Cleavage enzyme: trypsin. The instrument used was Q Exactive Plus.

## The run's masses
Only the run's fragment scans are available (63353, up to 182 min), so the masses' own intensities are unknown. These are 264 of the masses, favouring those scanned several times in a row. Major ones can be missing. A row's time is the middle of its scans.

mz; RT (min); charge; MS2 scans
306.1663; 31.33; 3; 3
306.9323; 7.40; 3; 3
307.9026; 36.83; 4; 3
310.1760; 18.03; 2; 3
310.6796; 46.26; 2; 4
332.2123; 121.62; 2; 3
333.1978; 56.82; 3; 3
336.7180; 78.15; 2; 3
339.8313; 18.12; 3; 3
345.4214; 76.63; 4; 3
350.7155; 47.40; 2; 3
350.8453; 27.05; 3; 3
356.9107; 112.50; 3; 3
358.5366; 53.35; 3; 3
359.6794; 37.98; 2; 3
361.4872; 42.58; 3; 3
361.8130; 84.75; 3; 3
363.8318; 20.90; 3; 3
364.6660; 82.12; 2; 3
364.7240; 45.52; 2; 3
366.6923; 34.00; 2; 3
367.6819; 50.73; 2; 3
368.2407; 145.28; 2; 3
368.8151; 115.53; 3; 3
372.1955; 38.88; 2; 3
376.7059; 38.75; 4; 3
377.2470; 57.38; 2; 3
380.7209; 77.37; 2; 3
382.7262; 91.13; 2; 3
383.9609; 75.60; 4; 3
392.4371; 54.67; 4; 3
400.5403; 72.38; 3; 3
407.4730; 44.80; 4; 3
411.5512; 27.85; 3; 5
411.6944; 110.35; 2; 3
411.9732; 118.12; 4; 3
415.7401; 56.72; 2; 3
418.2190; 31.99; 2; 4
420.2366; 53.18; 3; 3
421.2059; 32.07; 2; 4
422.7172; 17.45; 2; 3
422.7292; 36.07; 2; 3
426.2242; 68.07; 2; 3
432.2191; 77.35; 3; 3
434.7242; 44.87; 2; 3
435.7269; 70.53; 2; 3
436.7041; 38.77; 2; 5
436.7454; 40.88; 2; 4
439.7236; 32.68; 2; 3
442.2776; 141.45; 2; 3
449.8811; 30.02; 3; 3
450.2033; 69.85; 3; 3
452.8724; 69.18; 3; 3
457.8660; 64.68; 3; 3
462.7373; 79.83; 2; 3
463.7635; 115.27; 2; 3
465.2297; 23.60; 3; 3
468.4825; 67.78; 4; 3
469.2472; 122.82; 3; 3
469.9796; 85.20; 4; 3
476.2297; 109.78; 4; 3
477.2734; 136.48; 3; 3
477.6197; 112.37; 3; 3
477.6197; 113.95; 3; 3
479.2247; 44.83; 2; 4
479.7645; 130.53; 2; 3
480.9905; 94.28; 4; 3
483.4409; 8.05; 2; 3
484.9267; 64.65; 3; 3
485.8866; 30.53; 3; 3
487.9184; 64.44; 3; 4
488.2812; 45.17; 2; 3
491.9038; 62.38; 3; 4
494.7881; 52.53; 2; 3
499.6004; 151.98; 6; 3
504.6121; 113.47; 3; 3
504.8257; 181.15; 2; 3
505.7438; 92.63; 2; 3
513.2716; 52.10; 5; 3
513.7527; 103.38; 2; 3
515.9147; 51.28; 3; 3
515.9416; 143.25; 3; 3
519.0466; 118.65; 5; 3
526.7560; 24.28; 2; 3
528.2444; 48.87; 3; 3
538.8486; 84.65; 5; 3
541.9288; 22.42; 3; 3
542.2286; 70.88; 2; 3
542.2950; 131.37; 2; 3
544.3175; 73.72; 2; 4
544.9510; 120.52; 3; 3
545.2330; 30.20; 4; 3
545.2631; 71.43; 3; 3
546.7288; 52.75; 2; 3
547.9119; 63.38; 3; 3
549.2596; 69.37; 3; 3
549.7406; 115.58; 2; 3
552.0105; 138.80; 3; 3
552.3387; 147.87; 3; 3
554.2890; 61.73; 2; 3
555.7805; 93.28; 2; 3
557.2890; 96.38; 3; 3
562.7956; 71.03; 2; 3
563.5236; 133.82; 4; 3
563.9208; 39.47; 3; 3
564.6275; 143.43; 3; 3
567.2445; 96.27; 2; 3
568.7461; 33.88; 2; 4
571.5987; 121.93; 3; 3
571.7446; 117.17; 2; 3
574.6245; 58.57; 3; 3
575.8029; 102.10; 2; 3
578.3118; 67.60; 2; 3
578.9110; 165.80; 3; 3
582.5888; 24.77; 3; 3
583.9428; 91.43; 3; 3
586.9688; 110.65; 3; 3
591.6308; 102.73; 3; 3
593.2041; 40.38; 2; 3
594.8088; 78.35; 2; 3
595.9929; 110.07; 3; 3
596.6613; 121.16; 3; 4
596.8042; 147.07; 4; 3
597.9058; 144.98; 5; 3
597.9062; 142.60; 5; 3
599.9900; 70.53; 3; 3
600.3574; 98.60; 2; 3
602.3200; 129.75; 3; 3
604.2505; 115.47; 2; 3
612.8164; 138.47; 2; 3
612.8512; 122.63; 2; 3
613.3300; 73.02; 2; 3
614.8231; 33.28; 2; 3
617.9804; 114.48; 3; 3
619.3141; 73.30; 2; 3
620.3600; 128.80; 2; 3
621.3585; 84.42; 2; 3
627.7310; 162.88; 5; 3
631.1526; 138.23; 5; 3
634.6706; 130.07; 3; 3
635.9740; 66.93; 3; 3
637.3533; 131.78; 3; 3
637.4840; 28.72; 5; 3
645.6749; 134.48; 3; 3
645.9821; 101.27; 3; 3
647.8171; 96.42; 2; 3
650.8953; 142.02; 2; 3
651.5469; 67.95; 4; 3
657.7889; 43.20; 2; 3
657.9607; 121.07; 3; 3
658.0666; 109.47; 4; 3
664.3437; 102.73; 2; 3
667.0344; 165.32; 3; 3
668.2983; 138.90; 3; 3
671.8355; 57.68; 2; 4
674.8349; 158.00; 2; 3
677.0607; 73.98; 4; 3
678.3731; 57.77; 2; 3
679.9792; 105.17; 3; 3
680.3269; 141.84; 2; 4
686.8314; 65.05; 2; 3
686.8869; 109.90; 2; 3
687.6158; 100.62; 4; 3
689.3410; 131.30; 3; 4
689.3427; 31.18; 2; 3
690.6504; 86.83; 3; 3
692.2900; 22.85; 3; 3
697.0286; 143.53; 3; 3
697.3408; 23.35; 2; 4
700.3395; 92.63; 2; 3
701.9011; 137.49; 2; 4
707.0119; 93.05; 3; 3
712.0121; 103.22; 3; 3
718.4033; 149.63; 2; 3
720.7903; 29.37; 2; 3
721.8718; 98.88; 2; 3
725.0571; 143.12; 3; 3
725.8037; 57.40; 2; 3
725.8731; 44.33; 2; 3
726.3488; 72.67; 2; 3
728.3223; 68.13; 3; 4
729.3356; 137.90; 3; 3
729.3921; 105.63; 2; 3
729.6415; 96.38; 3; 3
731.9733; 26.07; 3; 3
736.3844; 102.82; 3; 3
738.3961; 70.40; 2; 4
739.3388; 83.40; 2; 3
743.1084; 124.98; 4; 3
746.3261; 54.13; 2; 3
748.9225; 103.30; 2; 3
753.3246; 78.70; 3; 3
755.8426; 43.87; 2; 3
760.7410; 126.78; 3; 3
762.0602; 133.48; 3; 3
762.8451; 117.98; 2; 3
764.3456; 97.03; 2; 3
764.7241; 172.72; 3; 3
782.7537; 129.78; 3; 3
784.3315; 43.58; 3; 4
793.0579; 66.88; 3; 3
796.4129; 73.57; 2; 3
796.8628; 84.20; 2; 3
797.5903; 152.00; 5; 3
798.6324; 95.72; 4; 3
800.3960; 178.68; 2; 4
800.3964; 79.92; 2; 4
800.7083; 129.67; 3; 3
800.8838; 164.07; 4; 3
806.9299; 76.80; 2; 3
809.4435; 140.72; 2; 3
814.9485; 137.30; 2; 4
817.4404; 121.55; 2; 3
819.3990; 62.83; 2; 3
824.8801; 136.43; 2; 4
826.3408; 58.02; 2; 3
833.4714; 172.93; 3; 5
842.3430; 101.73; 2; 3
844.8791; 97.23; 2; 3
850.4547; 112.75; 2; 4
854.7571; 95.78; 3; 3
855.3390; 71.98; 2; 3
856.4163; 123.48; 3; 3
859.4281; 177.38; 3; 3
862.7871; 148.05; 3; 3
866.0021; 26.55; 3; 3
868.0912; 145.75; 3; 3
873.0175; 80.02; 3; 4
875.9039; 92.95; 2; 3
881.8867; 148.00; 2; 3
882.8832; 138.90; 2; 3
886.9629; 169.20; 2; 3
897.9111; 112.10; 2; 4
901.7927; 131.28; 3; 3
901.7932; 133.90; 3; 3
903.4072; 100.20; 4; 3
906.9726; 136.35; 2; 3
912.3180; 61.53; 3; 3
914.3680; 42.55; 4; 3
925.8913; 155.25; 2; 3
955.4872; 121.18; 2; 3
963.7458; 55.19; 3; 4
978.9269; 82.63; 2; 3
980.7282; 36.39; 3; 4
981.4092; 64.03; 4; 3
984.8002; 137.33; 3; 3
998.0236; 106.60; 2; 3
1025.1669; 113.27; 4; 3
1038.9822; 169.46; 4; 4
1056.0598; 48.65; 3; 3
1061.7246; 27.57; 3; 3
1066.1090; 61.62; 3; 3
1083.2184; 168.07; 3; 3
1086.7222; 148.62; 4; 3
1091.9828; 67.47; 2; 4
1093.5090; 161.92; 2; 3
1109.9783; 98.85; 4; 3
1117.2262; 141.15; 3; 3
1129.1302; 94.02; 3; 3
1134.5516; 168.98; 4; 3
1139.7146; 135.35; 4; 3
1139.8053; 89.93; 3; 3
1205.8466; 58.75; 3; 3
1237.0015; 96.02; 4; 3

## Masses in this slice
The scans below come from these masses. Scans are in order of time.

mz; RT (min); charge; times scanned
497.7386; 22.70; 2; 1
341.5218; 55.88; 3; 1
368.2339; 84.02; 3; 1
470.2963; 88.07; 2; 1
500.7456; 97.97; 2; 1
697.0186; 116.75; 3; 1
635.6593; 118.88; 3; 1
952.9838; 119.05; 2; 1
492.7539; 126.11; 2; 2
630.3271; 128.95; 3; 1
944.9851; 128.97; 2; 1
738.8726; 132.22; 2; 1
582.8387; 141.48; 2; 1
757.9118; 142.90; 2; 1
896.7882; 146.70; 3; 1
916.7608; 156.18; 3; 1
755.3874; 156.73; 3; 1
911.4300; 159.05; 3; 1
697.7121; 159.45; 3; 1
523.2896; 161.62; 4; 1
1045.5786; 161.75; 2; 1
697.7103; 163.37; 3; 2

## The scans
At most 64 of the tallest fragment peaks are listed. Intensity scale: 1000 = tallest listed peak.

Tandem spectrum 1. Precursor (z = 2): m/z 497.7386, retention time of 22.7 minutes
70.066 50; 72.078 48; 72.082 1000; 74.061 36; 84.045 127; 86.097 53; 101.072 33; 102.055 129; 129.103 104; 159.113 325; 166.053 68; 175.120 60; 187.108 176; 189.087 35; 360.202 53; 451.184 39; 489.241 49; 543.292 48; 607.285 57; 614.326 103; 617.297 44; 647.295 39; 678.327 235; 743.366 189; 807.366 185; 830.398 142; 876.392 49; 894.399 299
Best hit: TSQASATESL (confidence 80%)
Identified fragments: 74.06 is a1; 84.05 is E-H2O immonium; 86.10 is L/I immonium; 101.07 is Q immonium; 102.06 is E immonium; 189.09 is b2; 607.29 is y6; 647.30 is b7; 678.33 is y7; 876.39 is y9-NH3

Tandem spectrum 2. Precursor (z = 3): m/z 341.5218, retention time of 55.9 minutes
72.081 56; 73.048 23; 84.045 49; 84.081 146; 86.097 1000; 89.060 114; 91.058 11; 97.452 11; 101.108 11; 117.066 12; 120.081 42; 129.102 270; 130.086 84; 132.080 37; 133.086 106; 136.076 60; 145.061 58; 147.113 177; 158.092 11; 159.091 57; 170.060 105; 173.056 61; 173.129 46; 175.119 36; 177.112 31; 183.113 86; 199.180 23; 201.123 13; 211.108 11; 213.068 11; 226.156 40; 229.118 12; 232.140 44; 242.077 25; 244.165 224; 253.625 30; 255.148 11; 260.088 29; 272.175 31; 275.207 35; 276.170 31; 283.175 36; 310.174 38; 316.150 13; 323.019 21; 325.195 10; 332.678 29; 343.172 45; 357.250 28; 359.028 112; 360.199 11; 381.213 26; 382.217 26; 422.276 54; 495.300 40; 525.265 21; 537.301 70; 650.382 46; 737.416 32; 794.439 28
Best hit: IDGSLDFKK (confidence 99%)
Identified fragments: 84.08 is K-NH3 immonium; 86.10 is L/I immonium; 101.11 is K immonium; 117.07 is internal-GS-CO; 120.08 is F immonium; 129.10 is y1-H2O; 130.09 is y1-NH3; 145.06 is internal-GS; 147.11 is y1; 173.06 is internal-DG; 201.12 is a2; 211.11 is b2-H2O; 229.12 is b2; 242.08 is internal-DGS-H2O; 260.09 is internal-DGS; 275.21 is y2; 276.17 is internal-FK; 316.15 is internal-SLD; 422.28 is y3; 537.30 is y4; 650.38 is y5; 737.42 is y6; 794.44 is y7

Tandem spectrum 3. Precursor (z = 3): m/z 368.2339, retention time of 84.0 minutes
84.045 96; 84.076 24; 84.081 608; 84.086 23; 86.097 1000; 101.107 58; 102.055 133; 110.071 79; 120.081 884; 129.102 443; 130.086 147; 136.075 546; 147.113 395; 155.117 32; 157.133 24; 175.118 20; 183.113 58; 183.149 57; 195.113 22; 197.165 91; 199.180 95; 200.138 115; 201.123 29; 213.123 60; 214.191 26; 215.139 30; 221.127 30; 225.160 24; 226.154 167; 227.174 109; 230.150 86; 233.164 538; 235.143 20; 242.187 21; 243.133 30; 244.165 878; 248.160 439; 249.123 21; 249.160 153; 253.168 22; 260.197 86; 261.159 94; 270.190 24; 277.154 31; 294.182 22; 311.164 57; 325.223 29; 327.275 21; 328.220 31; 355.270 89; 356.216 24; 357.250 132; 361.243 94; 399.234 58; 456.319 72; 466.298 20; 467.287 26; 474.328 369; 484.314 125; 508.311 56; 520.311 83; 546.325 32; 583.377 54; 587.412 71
Best hit: KIIEVYIPK (confidence 99%)
Identified fragments: 84.05 is E-H2O immonium; 84.08 is K-NH3 immonium; 86.10 is L/I immonium; 101.11 is a1; 102.06 is E immonium; 129.10 is y1-H2O; 130.09 is y1-NH3; 136.08 is Y immonium; 147.11 is y1; 214.19 is a2; 225.16 is b2-NH3; 226.15 is y2-H2O; 242.19 is b2; 244.17 is y2; 327.28 is a3; 355.27 is b3; 356.22 is internal-IIE; 357.25 is y3; 456.32 is a4; 466.30 is b4-H2O; 467.29 is b4-NH3; 484.31 is b4; 520.31 is y4; 583.38 is b5

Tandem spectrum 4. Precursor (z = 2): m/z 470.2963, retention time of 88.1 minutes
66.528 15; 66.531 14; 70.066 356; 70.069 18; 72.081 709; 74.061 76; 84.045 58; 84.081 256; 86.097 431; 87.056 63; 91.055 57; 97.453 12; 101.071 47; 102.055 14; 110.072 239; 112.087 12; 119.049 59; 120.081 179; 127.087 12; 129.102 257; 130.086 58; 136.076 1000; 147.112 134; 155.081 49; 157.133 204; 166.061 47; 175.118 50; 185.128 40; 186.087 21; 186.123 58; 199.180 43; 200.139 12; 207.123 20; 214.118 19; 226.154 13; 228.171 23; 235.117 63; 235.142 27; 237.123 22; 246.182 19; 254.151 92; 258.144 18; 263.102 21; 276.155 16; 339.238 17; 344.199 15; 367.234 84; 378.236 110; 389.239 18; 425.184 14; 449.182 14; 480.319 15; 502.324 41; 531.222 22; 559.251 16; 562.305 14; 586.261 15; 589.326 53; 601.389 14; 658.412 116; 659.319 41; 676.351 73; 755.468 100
Best hit: ALPGVLIEK (confidence 99%)
Identified fragments: 70.07 is P immonium; 72.08 is V immonium; 84.05 is E-H2O immonium; 84.08 is K-NH3 immonium; 86.10 is L/I immonium; 102.06 is E immonium; 127.09 is internal-PG-CO; 129.10 is y1-H2O; 130.09 is y1-NH3; 147.11 is y1; 155.08 is internal-PG; 157.13 is a2; 185.13 is b2; 254.15 is internal-PGV; 258.14 is y2-H2O; 276.16 is y2; 367.23 is internal-LPGV; 378.24 is y7++; 389.24 is y3; 480.32 is internal-PGVLI; 502.32 is y4; 601.39 is y5; 658.41 is y6; 755.47 is y7

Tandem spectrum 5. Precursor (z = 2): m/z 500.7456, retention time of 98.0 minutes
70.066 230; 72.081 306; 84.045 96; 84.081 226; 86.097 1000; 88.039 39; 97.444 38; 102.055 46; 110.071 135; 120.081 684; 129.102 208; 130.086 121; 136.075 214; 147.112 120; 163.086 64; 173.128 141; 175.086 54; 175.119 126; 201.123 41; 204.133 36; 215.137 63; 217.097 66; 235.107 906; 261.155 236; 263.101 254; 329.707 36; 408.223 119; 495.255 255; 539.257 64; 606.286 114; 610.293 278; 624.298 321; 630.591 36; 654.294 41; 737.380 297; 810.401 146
Best hit: DFIESFGGK isolated at M+1 (confidence 99%)
Identified fragments: 84.05 is E-H2O immonium; 84.08 is K-NH3 immonium; 86.10 is L/I immonium; 88.04 is a1; 102.06 is E immonium; 120.08 is F immonium; 129.10 is y1-H2O; 130.09 is y1-NH3; 147.11 is y1; 204.13 is y2; 235.11 is a2; 261.16 is y3; 263.10 is b2; 408.22 is y4; 495.26 is y5; 606.29 is y6-H2O; 624.30 is y6; 737.38 is y7

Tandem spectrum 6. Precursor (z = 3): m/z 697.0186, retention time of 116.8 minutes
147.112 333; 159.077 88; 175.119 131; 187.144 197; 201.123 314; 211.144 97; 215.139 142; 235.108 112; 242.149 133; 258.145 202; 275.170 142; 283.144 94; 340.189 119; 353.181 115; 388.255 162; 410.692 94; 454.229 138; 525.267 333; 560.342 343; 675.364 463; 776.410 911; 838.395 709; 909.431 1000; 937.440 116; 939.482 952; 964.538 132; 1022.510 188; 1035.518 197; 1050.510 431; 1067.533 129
Best hit: APLENPTDALQYTDATLQK (confidence 99%)
Identified fragments: 147.11 is y1; 187.14 is internal-TL-CO; 211.14 is internal-PL; 215.14 is internal-TL; 242.15 is internal-LQ; 258.15 is y2-NH3; 275.17 is y2; 340.19 is internal-PLE; 388.26 is y3; 454.23 is internal-PLEN; 525.27 is b5; 560.34 is y5; 675.36 is y6; 776.41 is y7; 838.40 is b8; 909.43 is b9; 939.48 is y8; 1022.51 is b10; 1050.51 is y9-NH3; 1067.53 is y9

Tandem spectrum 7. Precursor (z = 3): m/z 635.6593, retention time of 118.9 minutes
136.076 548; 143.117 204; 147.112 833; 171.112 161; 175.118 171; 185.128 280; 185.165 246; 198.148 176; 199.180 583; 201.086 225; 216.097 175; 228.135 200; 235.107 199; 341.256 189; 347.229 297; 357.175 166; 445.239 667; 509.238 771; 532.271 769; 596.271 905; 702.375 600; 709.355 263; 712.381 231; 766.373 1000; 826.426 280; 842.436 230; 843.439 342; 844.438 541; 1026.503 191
Best hit: LLENELNAELGLSGASM(ox)K (confidence 90%)
Identified fragments: 143.12 is internal-LG-CO; 147.11 is y1; 171.11 is internal-LG; 199.18 is a2; 201.09 is internal-AE; 216.10 is internal-SGA; 228.14 is internal-LN; 357.18 is internal-LEN; 445.24 is y5-CH4SO; 509.24 is y5; 532.27 is y6-CH4SO; 596.27 is y6; 702.38 is y8-CH4SO; 709.36 is y7; 712.38 is b6; 766.37 is y8; 826.43 is b7; 1026.50 is b9

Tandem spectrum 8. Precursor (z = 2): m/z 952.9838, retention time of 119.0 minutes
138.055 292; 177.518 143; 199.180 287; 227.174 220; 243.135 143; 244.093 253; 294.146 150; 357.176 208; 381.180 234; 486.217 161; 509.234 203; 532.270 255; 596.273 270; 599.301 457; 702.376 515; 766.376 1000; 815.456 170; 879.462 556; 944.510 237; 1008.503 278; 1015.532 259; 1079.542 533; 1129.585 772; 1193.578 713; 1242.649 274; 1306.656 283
Same neutral mass as scan 7, in a different charge state and at about the same time. Recurring here: that scan's y5, y6 and y8.
Best hit: LLENELNAELGLSGASM(ox)K (confidence 99%)
Identified fragments: 199.18 is a2; 227.17 is b2; 243.14 is internal-LE; 244.09 is internal-EN; 294.15 is y2; 357.18 is internal-LEN; 381.18 is y3; 486.22 is internal-LENE; 509.23 is y5; 532.27 is y6-CH4SO; 596.27 is y6; 599.30 is b5; 702.38 is y8-CH4SO; 766.38 is y8; 815.46 is y9-CH4SO; 879.46 is y9; 1008.50 is y10; 1079.54 is y11; 1129.59 is y12-CH4SO; 1193.58 is y12; 1306.66 is y13

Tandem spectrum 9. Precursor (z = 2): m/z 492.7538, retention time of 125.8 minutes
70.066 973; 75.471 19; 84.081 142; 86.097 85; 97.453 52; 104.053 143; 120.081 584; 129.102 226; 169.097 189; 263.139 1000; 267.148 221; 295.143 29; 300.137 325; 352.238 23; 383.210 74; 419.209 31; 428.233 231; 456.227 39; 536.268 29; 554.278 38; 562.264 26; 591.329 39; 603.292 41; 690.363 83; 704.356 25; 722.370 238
Best hit: FFKPAMPF (confidence 98%)
Identified fragments: 70.07 is P immonium; 84.08 is K-NH3 immonium; 104.05 is M immonium; 120.08 is F immonium; 169.10 is internal-PA; 263.14 is y2; 267.15 is a2; 295.14 is b2; 300.14 is internal-PAM; 428.23 is internal-KPAM; 562.26 is y5; 591.33 is b5; 690.36 is y6; 704.36 is b6-H2O; 722.37 is b6

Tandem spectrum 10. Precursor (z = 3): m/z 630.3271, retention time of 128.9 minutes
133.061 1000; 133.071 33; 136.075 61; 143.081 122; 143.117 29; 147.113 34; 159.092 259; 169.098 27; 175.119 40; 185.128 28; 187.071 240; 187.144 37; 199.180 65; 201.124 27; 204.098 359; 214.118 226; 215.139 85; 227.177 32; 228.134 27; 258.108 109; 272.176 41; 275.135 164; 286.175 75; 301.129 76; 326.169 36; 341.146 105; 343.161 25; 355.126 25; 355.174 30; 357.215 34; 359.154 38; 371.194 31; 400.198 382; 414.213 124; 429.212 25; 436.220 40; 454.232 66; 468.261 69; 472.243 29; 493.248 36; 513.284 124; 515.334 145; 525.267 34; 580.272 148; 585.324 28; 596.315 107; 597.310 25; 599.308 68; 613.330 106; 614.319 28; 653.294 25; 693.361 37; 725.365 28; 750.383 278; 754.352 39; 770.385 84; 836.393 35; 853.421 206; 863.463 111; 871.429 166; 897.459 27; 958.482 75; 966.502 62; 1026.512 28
Relative to scan 8, the neutral mass is about 15.99 Da lighter. The peaks in common include scan 8's b2 and b5. Shifted by that mass: that scan's y5 to 493.25, y6 to 580.27, y8 to 750.38, y9 to 863.46.
Best hit: LLENELNAELGLSGASMK (confidence 90%)
Identified fragments: 147.11 is y1; 199.18 is a2; 227.18 is b2; 436.22 is y4; 493.25 is y5; 580.27 is y6; 599.31 is b5; 693.36 is y7; 750.38 is y8; 863.46 is y9; 897.46 is b8; 1026.51 is b9

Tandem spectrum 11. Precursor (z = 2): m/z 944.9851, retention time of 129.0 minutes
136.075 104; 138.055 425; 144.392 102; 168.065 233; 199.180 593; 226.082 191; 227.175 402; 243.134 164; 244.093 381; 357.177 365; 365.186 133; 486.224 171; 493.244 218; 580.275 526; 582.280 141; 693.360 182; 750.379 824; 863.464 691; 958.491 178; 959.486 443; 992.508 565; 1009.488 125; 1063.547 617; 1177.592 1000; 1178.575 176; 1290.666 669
The same neutral mass as scan 10, in a different charge state and at about the same time. Recurring here: scan 10's b2, y5, y6, y7, y8 and y9.
Best hit: LLENELNAELGLSGASMK (confidence 99%)
Identified fragments: 199.18 is a2; 226.08 is internal-EN-H2O; 227.18 is b2; 243.13 is internal-LE; 244.09 is internal-EN; 357.18 is internal-LEN; 365.19 is y3; 493.24 is y5; 580.28 is y6; 582.28 is b5-NH3; 693.36 is y7; 750.38 is y8; 863.46 is y9; 992.51 is y10; 1009.49 is b9-NH3; 1063.55 is y11; 1177.59 is y12; 1290.67 is y13

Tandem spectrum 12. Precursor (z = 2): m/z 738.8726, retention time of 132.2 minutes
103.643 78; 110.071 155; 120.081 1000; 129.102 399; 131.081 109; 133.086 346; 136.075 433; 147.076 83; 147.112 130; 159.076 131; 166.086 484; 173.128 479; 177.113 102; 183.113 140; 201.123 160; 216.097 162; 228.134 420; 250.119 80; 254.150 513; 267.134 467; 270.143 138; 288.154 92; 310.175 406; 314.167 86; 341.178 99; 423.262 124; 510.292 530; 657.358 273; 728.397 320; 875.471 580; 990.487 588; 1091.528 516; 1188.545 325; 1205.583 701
Best hit: ASINTDFAFSLYK (confidence 99%)
Identified fragments: 120.08 is F immonium; 129.10 is y1-H2O; 131.08 is a2; 136.08 is Y immonium; 147.11 is y1; 159.08 is b2; 173.13 is internal-SI-CO; 183.11 is internal-SI-H2O; 201.12 is internal-SI; 216.10 is internal-NT; 228.13 is internal-IN; 254.15 is b3-H2O; 310.18 is y2; 423.26 is y3; 510.29 is y4; 657.36 is y5; 728.40 is y6; 875.47 is y7; 990.49 is y8; 1091.53 is y9; 1188.55 is y10-NH3; 1205.58 is y10

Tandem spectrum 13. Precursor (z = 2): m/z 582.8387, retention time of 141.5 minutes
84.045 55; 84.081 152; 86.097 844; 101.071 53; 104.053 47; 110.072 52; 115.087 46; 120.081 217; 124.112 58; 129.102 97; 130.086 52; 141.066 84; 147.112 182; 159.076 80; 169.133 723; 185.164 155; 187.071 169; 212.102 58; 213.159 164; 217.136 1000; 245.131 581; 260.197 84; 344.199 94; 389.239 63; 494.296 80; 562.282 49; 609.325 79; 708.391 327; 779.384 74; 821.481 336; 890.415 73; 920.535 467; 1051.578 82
Best hit: IMVLVDSFIK (confidence 99%)
Identified fragments: 84.08 is K-NH3 immonium; 86.10 is L/I immonium; 104.05 is M immonium; 120.08 is F immonium; 129.10 is y1-H2O; 130.09 is y1-NH3; 147.11 is y1; 185.16 is internal-VL-CO; 213.16 is internal-VL; 217.14 is a2; 245.13 is b2; 260.20 is y2; 344.20 is b3; 494.30 is y4; 609.33 is y5; 708.39 is y6; 821.48 is y7; 920.54 is y8; 1051.58 is y9

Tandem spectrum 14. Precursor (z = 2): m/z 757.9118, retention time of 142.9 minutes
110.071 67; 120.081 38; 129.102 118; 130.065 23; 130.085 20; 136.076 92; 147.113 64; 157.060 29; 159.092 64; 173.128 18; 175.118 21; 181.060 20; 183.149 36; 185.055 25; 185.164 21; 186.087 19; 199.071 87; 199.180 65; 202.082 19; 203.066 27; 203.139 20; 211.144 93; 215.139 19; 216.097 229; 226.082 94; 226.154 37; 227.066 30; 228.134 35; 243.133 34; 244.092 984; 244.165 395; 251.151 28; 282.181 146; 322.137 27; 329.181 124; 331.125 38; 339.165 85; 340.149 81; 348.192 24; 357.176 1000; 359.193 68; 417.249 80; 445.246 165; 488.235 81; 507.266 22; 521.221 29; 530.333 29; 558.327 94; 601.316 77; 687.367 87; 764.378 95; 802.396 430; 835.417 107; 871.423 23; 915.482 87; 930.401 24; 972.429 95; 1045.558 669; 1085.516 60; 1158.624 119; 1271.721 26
Best hit: NELLPLAYIEDPK (confidence 99%)
Identified fragments: 129.10 is y1-H2O; 130.09 is y1-NH3; 136.08 is Y immonium; 147.11 is y1; 183.15 is internal-LP-CO; 211.14 is internal-LP; 215.14 is internal-EL-CO; 216.10 is a2; 226.08 is b2-H2O; 226.15 is y2-H2O; 227.07 is b2-NH3; 243.13 is internal-EL; 244.09 is b2; 244.17 is y2; 282.18 is internal-PLA; 329.18 is a3; 339.17 is b3-H2O; 340.15 is b3-NH3; 348.19 is internal-LAY; 357.18 is b3; 359.19 is y3; 445.25 is internal-PLAY; 488.24 is y4; 521.22 is internal-YIED; 558.33 is internal-PLAYI; 601.32 is y5; 687.37 is internal-PLAYIE; 764.38 is y6; 835.42 is y7; 1045.56 is y9; 1271.72 is y11

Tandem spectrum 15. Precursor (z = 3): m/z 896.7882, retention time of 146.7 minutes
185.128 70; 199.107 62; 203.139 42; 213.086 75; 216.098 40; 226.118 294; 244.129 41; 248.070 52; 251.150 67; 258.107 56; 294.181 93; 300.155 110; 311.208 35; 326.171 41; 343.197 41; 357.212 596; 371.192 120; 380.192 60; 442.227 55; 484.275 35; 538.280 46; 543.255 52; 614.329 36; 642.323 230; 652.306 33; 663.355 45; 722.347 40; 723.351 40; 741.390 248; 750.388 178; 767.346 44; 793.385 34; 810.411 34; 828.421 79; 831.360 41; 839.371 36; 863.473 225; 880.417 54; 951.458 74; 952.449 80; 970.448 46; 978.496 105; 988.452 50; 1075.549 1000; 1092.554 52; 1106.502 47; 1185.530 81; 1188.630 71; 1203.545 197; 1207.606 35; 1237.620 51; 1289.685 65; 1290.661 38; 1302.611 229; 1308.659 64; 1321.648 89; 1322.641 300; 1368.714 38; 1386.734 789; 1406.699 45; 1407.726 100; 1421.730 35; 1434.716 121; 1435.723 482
Best hit: LHEYVVSC(cam)SQVPTLPDISFNLGGR (confidence 99%)
Identified fragments: 199.11 is internal-PT; 213.09 is internal-PD; 216.10 is internal-SQ; 248.07 is internal-SC(cam); 251.15 is b2; 326.17 is internal-LPD; 380.19 is b3; 538.28 is y10++; 543.26 is b4; 614.33 is a5; 642.32 is b5; 663.36 is y6; 741.39 is b6; 750.39 is y7; 810.41 is b7-H2O; 828.42 is b7; 863.47 is y8; 970.45 is b8-H2O; 978.50 is y9; 988.45 is b8; 1075.55 is y10; 1185.53 is b10-H2O; 1188.63 is y11; 1203.55 is b10; 1289.69 is y12; 1302.61 is b11; 1368.71 is y13-H2O; 1386.73 is y13

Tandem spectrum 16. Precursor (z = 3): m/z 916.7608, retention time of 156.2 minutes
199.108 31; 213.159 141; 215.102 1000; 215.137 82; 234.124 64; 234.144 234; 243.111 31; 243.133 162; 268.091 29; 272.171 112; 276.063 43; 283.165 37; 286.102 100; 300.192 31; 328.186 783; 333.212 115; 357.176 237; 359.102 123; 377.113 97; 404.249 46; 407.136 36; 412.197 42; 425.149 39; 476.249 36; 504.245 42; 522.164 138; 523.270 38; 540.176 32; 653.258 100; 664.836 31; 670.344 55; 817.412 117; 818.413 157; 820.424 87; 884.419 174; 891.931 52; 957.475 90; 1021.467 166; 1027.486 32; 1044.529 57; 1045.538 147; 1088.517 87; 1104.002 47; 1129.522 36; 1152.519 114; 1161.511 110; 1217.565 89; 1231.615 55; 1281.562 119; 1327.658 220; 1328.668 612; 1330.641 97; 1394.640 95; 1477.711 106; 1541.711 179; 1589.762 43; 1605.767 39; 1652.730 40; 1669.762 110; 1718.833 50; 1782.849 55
Best hit: DVLVDC(cam)TYLQFLEMHGEM(ox)FAVSK (confidence 99%)
Identified fragments: 213.16 is internal-VL; 215.10 is b2; 215.14 is internal-LE-CO; 234.14 is y2; 243.13 is internal-LE; 276.06 is internal-DC(cam); 300.19 is a3; 328.19 is b3; 333.21 is y3; 359.10 is internal-DC(cam)T-H2O; 377.11 is internal-DC(cam)T; 404.25 is y4; 407.14 is internal-C(cam)TY-H2O; 425.15 is internal-C(cam)TY; 540.18 is internal-DC(cam)TY; 884.42 is y8; 891.93 is y15++; 957.48 is y9-CH4SO; 1021.47 is y9; 1088.52 is y10-CH4SO; 1104.00 is y18++; 1152.52 is y10; 1161.51 is y19++; 1217.57 is y11-CH4SO; 1281.56 is y11; 1330.64 is y12-CH4SO; 1394.64 is y12; 1477.71 is y13-CH4SO; 1541.71 is y13; 1605.77 is y14-CH4SO; 1652.73 is y14-NH3; 1669.76 is y14; 1782.85 is y15

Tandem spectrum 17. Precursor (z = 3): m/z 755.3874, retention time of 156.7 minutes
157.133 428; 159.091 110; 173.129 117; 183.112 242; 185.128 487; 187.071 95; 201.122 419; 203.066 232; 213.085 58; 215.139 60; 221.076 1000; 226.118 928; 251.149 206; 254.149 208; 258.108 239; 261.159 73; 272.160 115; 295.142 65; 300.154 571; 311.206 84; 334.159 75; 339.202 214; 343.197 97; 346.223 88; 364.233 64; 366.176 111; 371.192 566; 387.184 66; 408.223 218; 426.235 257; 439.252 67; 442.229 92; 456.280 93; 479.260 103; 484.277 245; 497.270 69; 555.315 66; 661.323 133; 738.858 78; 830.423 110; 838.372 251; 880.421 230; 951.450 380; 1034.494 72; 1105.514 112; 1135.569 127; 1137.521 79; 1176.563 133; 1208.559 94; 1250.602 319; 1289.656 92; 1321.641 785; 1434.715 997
Best hit: IADALASAAGHLDDLPGALSALSD (confidence 90%)
Identified fragments: 157.13 is a2; 173.13 is internal-LS-CO; 183.11 is internal-LS-H2O; 185.13 is b2; 187.07 is internal-AD; 201.12 is internal-LS; 203.07 is y2-H2O; 221.08 is y2; 226.12 is internal-PGA; 251.15 is internal-HL; 258.11 is internal-ADA; 272.16 is a3; 300.15 is b3; 334.16 is y3; 339.20 is internal-LPGA; 343.20 is a4; 366.18 is internal-HLD; 371.19 is b4; 387.18 is y4-H2O; 426.24 is internal-PGALS; 456.28 is a5; 484.28 is b5; 497.27 is internal-PGALSA; 555.32 is b6; 661.32 is b14++; 830.42 is y9; 1321.64 is b14; 1434.72 is b15

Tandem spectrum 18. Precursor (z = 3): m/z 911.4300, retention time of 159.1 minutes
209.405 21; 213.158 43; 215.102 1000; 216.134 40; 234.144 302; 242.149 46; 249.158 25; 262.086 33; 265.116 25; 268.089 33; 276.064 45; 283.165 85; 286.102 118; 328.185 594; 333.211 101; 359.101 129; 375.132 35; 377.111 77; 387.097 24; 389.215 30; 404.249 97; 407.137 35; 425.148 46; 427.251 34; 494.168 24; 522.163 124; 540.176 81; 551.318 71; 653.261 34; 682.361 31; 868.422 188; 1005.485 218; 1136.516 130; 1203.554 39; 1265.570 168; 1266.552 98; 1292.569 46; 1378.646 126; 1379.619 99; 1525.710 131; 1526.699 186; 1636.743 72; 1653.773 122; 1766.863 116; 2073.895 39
Relative to scan 16, this peptide measures about 15.99 Da lighter. Recurring here: scan 16's b2, b3, y2, y3 and y4. Moved by the same mass: that scan's y8 to 868.42, y9 to 1005.49, y10 to 1136.52, y11 to 1265.57, y12 to 1378.65.
Best hit: DVLVDC(cam)TYLQFLEMHGEMFAVSK (confidence 99%)
Identified fragments: 213.16 is internal-VL; 215.10 is b2; 216.13 is y2-H2O; 234.14 is y2; 242.15 is internal-LQ; 262.09 is internal-C(cam)T; 265.12 is internal-TY; 276.06 is internal-DC(cam); 328.19 is b3; 333.21 is y3; 359.10 is internal-DC(cam)T-H2O; 375.13 is internal-VDC(cam); 377.11 is internal-DC(cam)T; 389.22 is internal-LQF; 404.25 is y4; 407.14 is internal-C(cam)TY-H2O; 425.15 is internal-C(cam)TY; 427.25 is b4; 540.18 is internal-DC(cam)TY; 551.32 is y5; 682.36 is y6; 868.42 is y8; 1005.49 is y9; 1136.52 is y10; 1265.57 is y11; 1378.65 is y12; 1525.71 is y13; 1636.74 is y14-NH3; 1653.77 is y14; 1766.86 is y15

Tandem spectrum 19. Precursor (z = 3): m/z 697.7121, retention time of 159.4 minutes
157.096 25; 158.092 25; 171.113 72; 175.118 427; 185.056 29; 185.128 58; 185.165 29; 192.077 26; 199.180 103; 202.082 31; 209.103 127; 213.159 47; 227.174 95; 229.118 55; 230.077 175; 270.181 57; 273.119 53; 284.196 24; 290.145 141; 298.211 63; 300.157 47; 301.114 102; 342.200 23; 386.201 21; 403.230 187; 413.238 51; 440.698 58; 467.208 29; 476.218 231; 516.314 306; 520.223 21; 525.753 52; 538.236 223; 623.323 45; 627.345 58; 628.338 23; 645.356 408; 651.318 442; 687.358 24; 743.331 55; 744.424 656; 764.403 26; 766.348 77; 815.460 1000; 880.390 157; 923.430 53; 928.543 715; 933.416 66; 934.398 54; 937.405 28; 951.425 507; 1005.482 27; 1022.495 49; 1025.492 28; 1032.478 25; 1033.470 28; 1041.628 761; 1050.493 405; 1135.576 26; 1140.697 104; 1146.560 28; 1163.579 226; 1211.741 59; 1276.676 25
Best hit: AHGGTNIN(deam)NAVLLAVELLDR (confidence 95%)
Identified fragments: 158.09 is y1-NH3; 171.11 is internal-AV; 175.12 is y1; 185.13 is internal-LA; 185.17 is internal-VL-CO; 199.18 is internal-LL-CO; 202.08 is internal-N(deam)N-CO; 209.10 is b2; 213.16 is internal-VL; 227.17 is internal-LL; 229.12 is internal-IN(deam); 230.08 is internal-N(deam)N; 273.12 is y2-NH3; 284.20 is internal-AVL; 290.15 is y2; 298.21 is internal-LLA; 300.16 is internal-AVE; 301.11 is internal-N(deam)NA; 342.20 is internal-VEL; 386.20 is y3-NH3; 403.23 is y3; 413.24 is internal-LAVE; 440.70 is b9++; 467.21 is b10-H2O++; 476.22 is b10++; 516.31 is y4; 520.22 is b6-H2O; 525.75 is b11++; 538.24 is b6; 623.32 is a7; 627.35 is y5-H2O; 645.36 is y5; 651.32 is b7; 744.42 is y6; 766.35 is b8; 815.46 is y7; 880.39 is b9; 923.43 is a10; 928.54 is y8; 933.42 is b10-H2O; 934.40 is b10-NH3; 951.43 is b10; 1022.50 is a11; 1032.48 is b11-H2O; 1033.47 is b11-NH3; 1041.63 is y9; 1050.49 is b11; 1135.58 is a12; 1140.70 is y10; 1146.56 is b12-NH3; 1163.58 is b12; 1211.74 is y11

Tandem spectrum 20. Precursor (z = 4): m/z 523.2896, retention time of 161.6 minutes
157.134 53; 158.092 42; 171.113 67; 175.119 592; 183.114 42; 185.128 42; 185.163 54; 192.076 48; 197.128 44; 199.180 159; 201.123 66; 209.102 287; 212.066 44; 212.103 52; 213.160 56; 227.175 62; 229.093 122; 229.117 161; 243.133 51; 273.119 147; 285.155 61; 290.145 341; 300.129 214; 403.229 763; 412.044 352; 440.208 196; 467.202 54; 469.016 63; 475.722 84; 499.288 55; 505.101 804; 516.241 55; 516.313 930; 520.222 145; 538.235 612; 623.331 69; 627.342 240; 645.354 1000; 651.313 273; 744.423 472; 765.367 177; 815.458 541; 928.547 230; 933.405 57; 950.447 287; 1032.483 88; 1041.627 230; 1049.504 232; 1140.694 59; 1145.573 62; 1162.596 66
Against scan 19, the neutral mass is about 0.99 Da lighter. Recurring here: scan 19's y3, y4, y5, y6, y7, y8, y9 and y10. Moved by the same mass, divided by the ion's charge: scan 19's b8 to 765.37, b9++ to 440.21, b10 to 950.45, b10++ to 475.72, b11 to 1049.50.
Best hit: AHGGTNINNAVLLAVELLDR (confidence 99%)
Identified fragments: 157.13 is internal-LA-CO; 158.09 is y1-NH3; 171.11 is internal-AV; 175.12 is y1; 185.13 is internal-LA; 185.16 is internal-VL-CO; 199.18 is internal-LL-CO; 201.12 is internal-VE-CO; 209.10 is b2; 213.16 is internal-VL; 227.18 is internal-LL; 229.09 is internal-NN; 229.12 is internal-VE; 243.13 is internal-EL; 273.12 is y2-NH3; 285.16 is internal-NAV; 290.15 is y2; 300.13 is internal-NNA; 403.23 is y3; 440.21 is b9++; 475.72 is b10++; 499.29 is y4-NH3; 516.31 is y4; 520.22 is b6-H2O; 538.24 is b6; 627.34 is y5-H2O; 645.35 is y5; 651.31 is b7; 744.42 is y6; 765.37 is b8; 815.46 is y7; 928.55 is y8; 933.41 is b10-NH3; 950.45 is b10; 1032.48 is b11-NH3; 1041.63 is y9; 1049.50 is b11; 1140.69 is y10; 1145.57 is b12-NH3; 1162.60 is b12

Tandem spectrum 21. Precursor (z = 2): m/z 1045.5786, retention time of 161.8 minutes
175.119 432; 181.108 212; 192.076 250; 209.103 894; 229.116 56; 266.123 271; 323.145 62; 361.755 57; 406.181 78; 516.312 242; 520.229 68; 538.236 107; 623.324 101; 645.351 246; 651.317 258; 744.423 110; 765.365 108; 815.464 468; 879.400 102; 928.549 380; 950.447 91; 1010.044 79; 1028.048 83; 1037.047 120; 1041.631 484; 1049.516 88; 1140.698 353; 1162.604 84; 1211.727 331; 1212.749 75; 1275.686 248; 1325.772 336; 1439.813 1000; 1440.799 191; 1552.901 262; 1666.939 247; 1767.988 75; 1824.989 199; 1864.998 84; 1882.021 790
The same neutral mass as scan 20, at another charge and at about the same time. The peaks in common include that scan's y1, y4, y5, y6, y7, y8, y9 and y10.
Best hit: AHGGTNINNAVLLAVELLDR (confidence 90%)
Identified fragments: 175.12 is y1; 181.11 is a2; 209.10 is b2; 229.12 is internal-VE; 266.12 is b3; 323.15 is b4; 406.18 is b5-H2O; 516.31 is y4; 520.23 is b6-H2O; 538.24 is b6; 623.32 is a7; 645.35 is y5; 651.32 is b7; 744.42 is y6; 765.37 is b8; 815.46 is y7; 879.40 is b9; 928.55 is y8; 950.45 is b10; 1010.04 is y19++; 1037.05 is precursor-NH3++; 1041.63 is y9; 1049.52 is b11; 1140.70 is y10; 1162.60 is b12; 1211.73 is y11; 1275.69 is b13; 1325.77 is y12; 1439.81 is y13; 1552.90 is y14; 1666.94 is y15; 1767.99 is y16; 1824.99 is y17; 1865.00 is y18-NH3; 1882.02 is y18

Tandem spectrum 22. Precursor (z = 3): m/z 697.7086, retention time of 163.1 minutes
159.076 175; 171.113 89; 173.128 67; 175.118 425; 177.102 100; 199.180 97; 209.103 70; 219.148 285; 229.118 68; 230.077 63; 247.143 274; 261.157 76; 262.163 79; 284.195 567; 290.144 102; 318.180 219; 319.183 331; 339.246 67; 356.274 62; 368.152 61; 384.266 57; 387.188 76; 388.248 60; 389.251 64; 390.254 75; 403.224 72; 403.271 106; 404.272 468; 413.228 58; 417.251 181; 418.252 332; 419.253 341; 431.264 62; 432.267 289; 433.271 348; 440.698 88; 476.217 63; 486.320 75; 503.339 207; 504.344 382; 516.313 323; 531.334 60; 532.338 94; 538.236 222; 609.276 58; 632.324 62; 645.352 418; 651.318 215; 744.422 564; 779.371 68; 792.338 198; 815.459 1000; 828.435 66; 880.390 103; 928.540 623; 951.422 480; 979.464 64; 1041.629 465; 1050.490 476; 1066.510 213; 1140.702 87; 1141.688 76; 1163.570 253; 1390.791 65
The same precursor as scan 19, but 4 min later. A modification may sit on another residue here, which would move the fragments between the two sites. Recurring here: scan 19's y3, y4, y5, y6, y7, y8, y9 and y10.
Best hit: AHGGTNINN(deam)AVLLAVELLDR (confidence 55%) or AHGGTNIN(deam)NAVLLAVELLDR (confidence 40%)
Identified fragments under the best match: 159.08 is internal-GT; 171.11 is internal-AV; 175.12 is y1; 209.10 is b2; 229.12 is internal-VE; 230.08 is internal-NN(deam); 284.20 is internal-AVL; 290.14 is y2; 403.22 is y3; 440.70 is b9++; 476.22 is b10++; 516.31 is y4; 538.24 is b6; 645.35 is y5; 651.32 is b7; 744.42 is y6; 815.46 is y7; 880.39 is b9; 928.54 is y8; 951.42 is b10; 1041.63 is y9; 1050.49 is b11; 1140.70 is y10; 1163.57 is b12

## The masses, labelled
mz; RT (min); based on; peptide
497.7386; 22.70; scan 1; TSQASATESL (uncertain)
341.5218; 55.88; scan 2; IDGSLDFKK
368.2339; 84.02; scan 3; KIIEVYIPK
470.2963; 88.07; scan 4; ALPGVLIEK
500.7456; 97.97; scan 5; DFIESFGGK isolated at M+1
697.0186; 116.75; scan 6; APLENPTDALQYTDATLQK
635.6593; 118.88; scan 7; LLENELNAELGLSGASM(ox)K
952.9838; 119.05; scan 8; LLENELNAELGLSGASM(ox)K
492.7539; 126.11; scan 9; FFKPAMPF
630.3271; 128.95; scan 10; LLENELNAELGLSGASMK
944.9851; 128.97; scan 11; LLENELNAELGLSGASMK
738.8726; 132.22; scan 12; ASINTDFAFSLYK
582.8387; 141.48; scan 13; IMVLVDSFIK
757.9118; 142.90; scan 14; NELLPLAYIEDPK
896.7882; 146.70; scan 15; LHEYVVSC(cam)SQVPTLPDISFNLGGR
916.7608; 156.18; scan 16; DVLVDC(cam)TYLQFLEMHGEM(ox)FAVSK
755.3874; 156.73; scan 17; IADALASAAGHLDDLPGALSALSD
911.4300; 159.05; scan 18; DVLVDC(cam)TYLQFLEMHGEMFAVSK
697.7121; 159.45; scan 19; AHGGTNIN(deam)NAVLLAVELLDR
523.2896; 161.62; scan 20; AHGGTNINNAVLLAVELLDR
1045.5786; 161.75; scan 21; AHGGTNINNAVLLAVELLDR
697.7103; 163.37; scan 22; AHGGTNINN(deam)AVLLAVELLDR (site uncertain)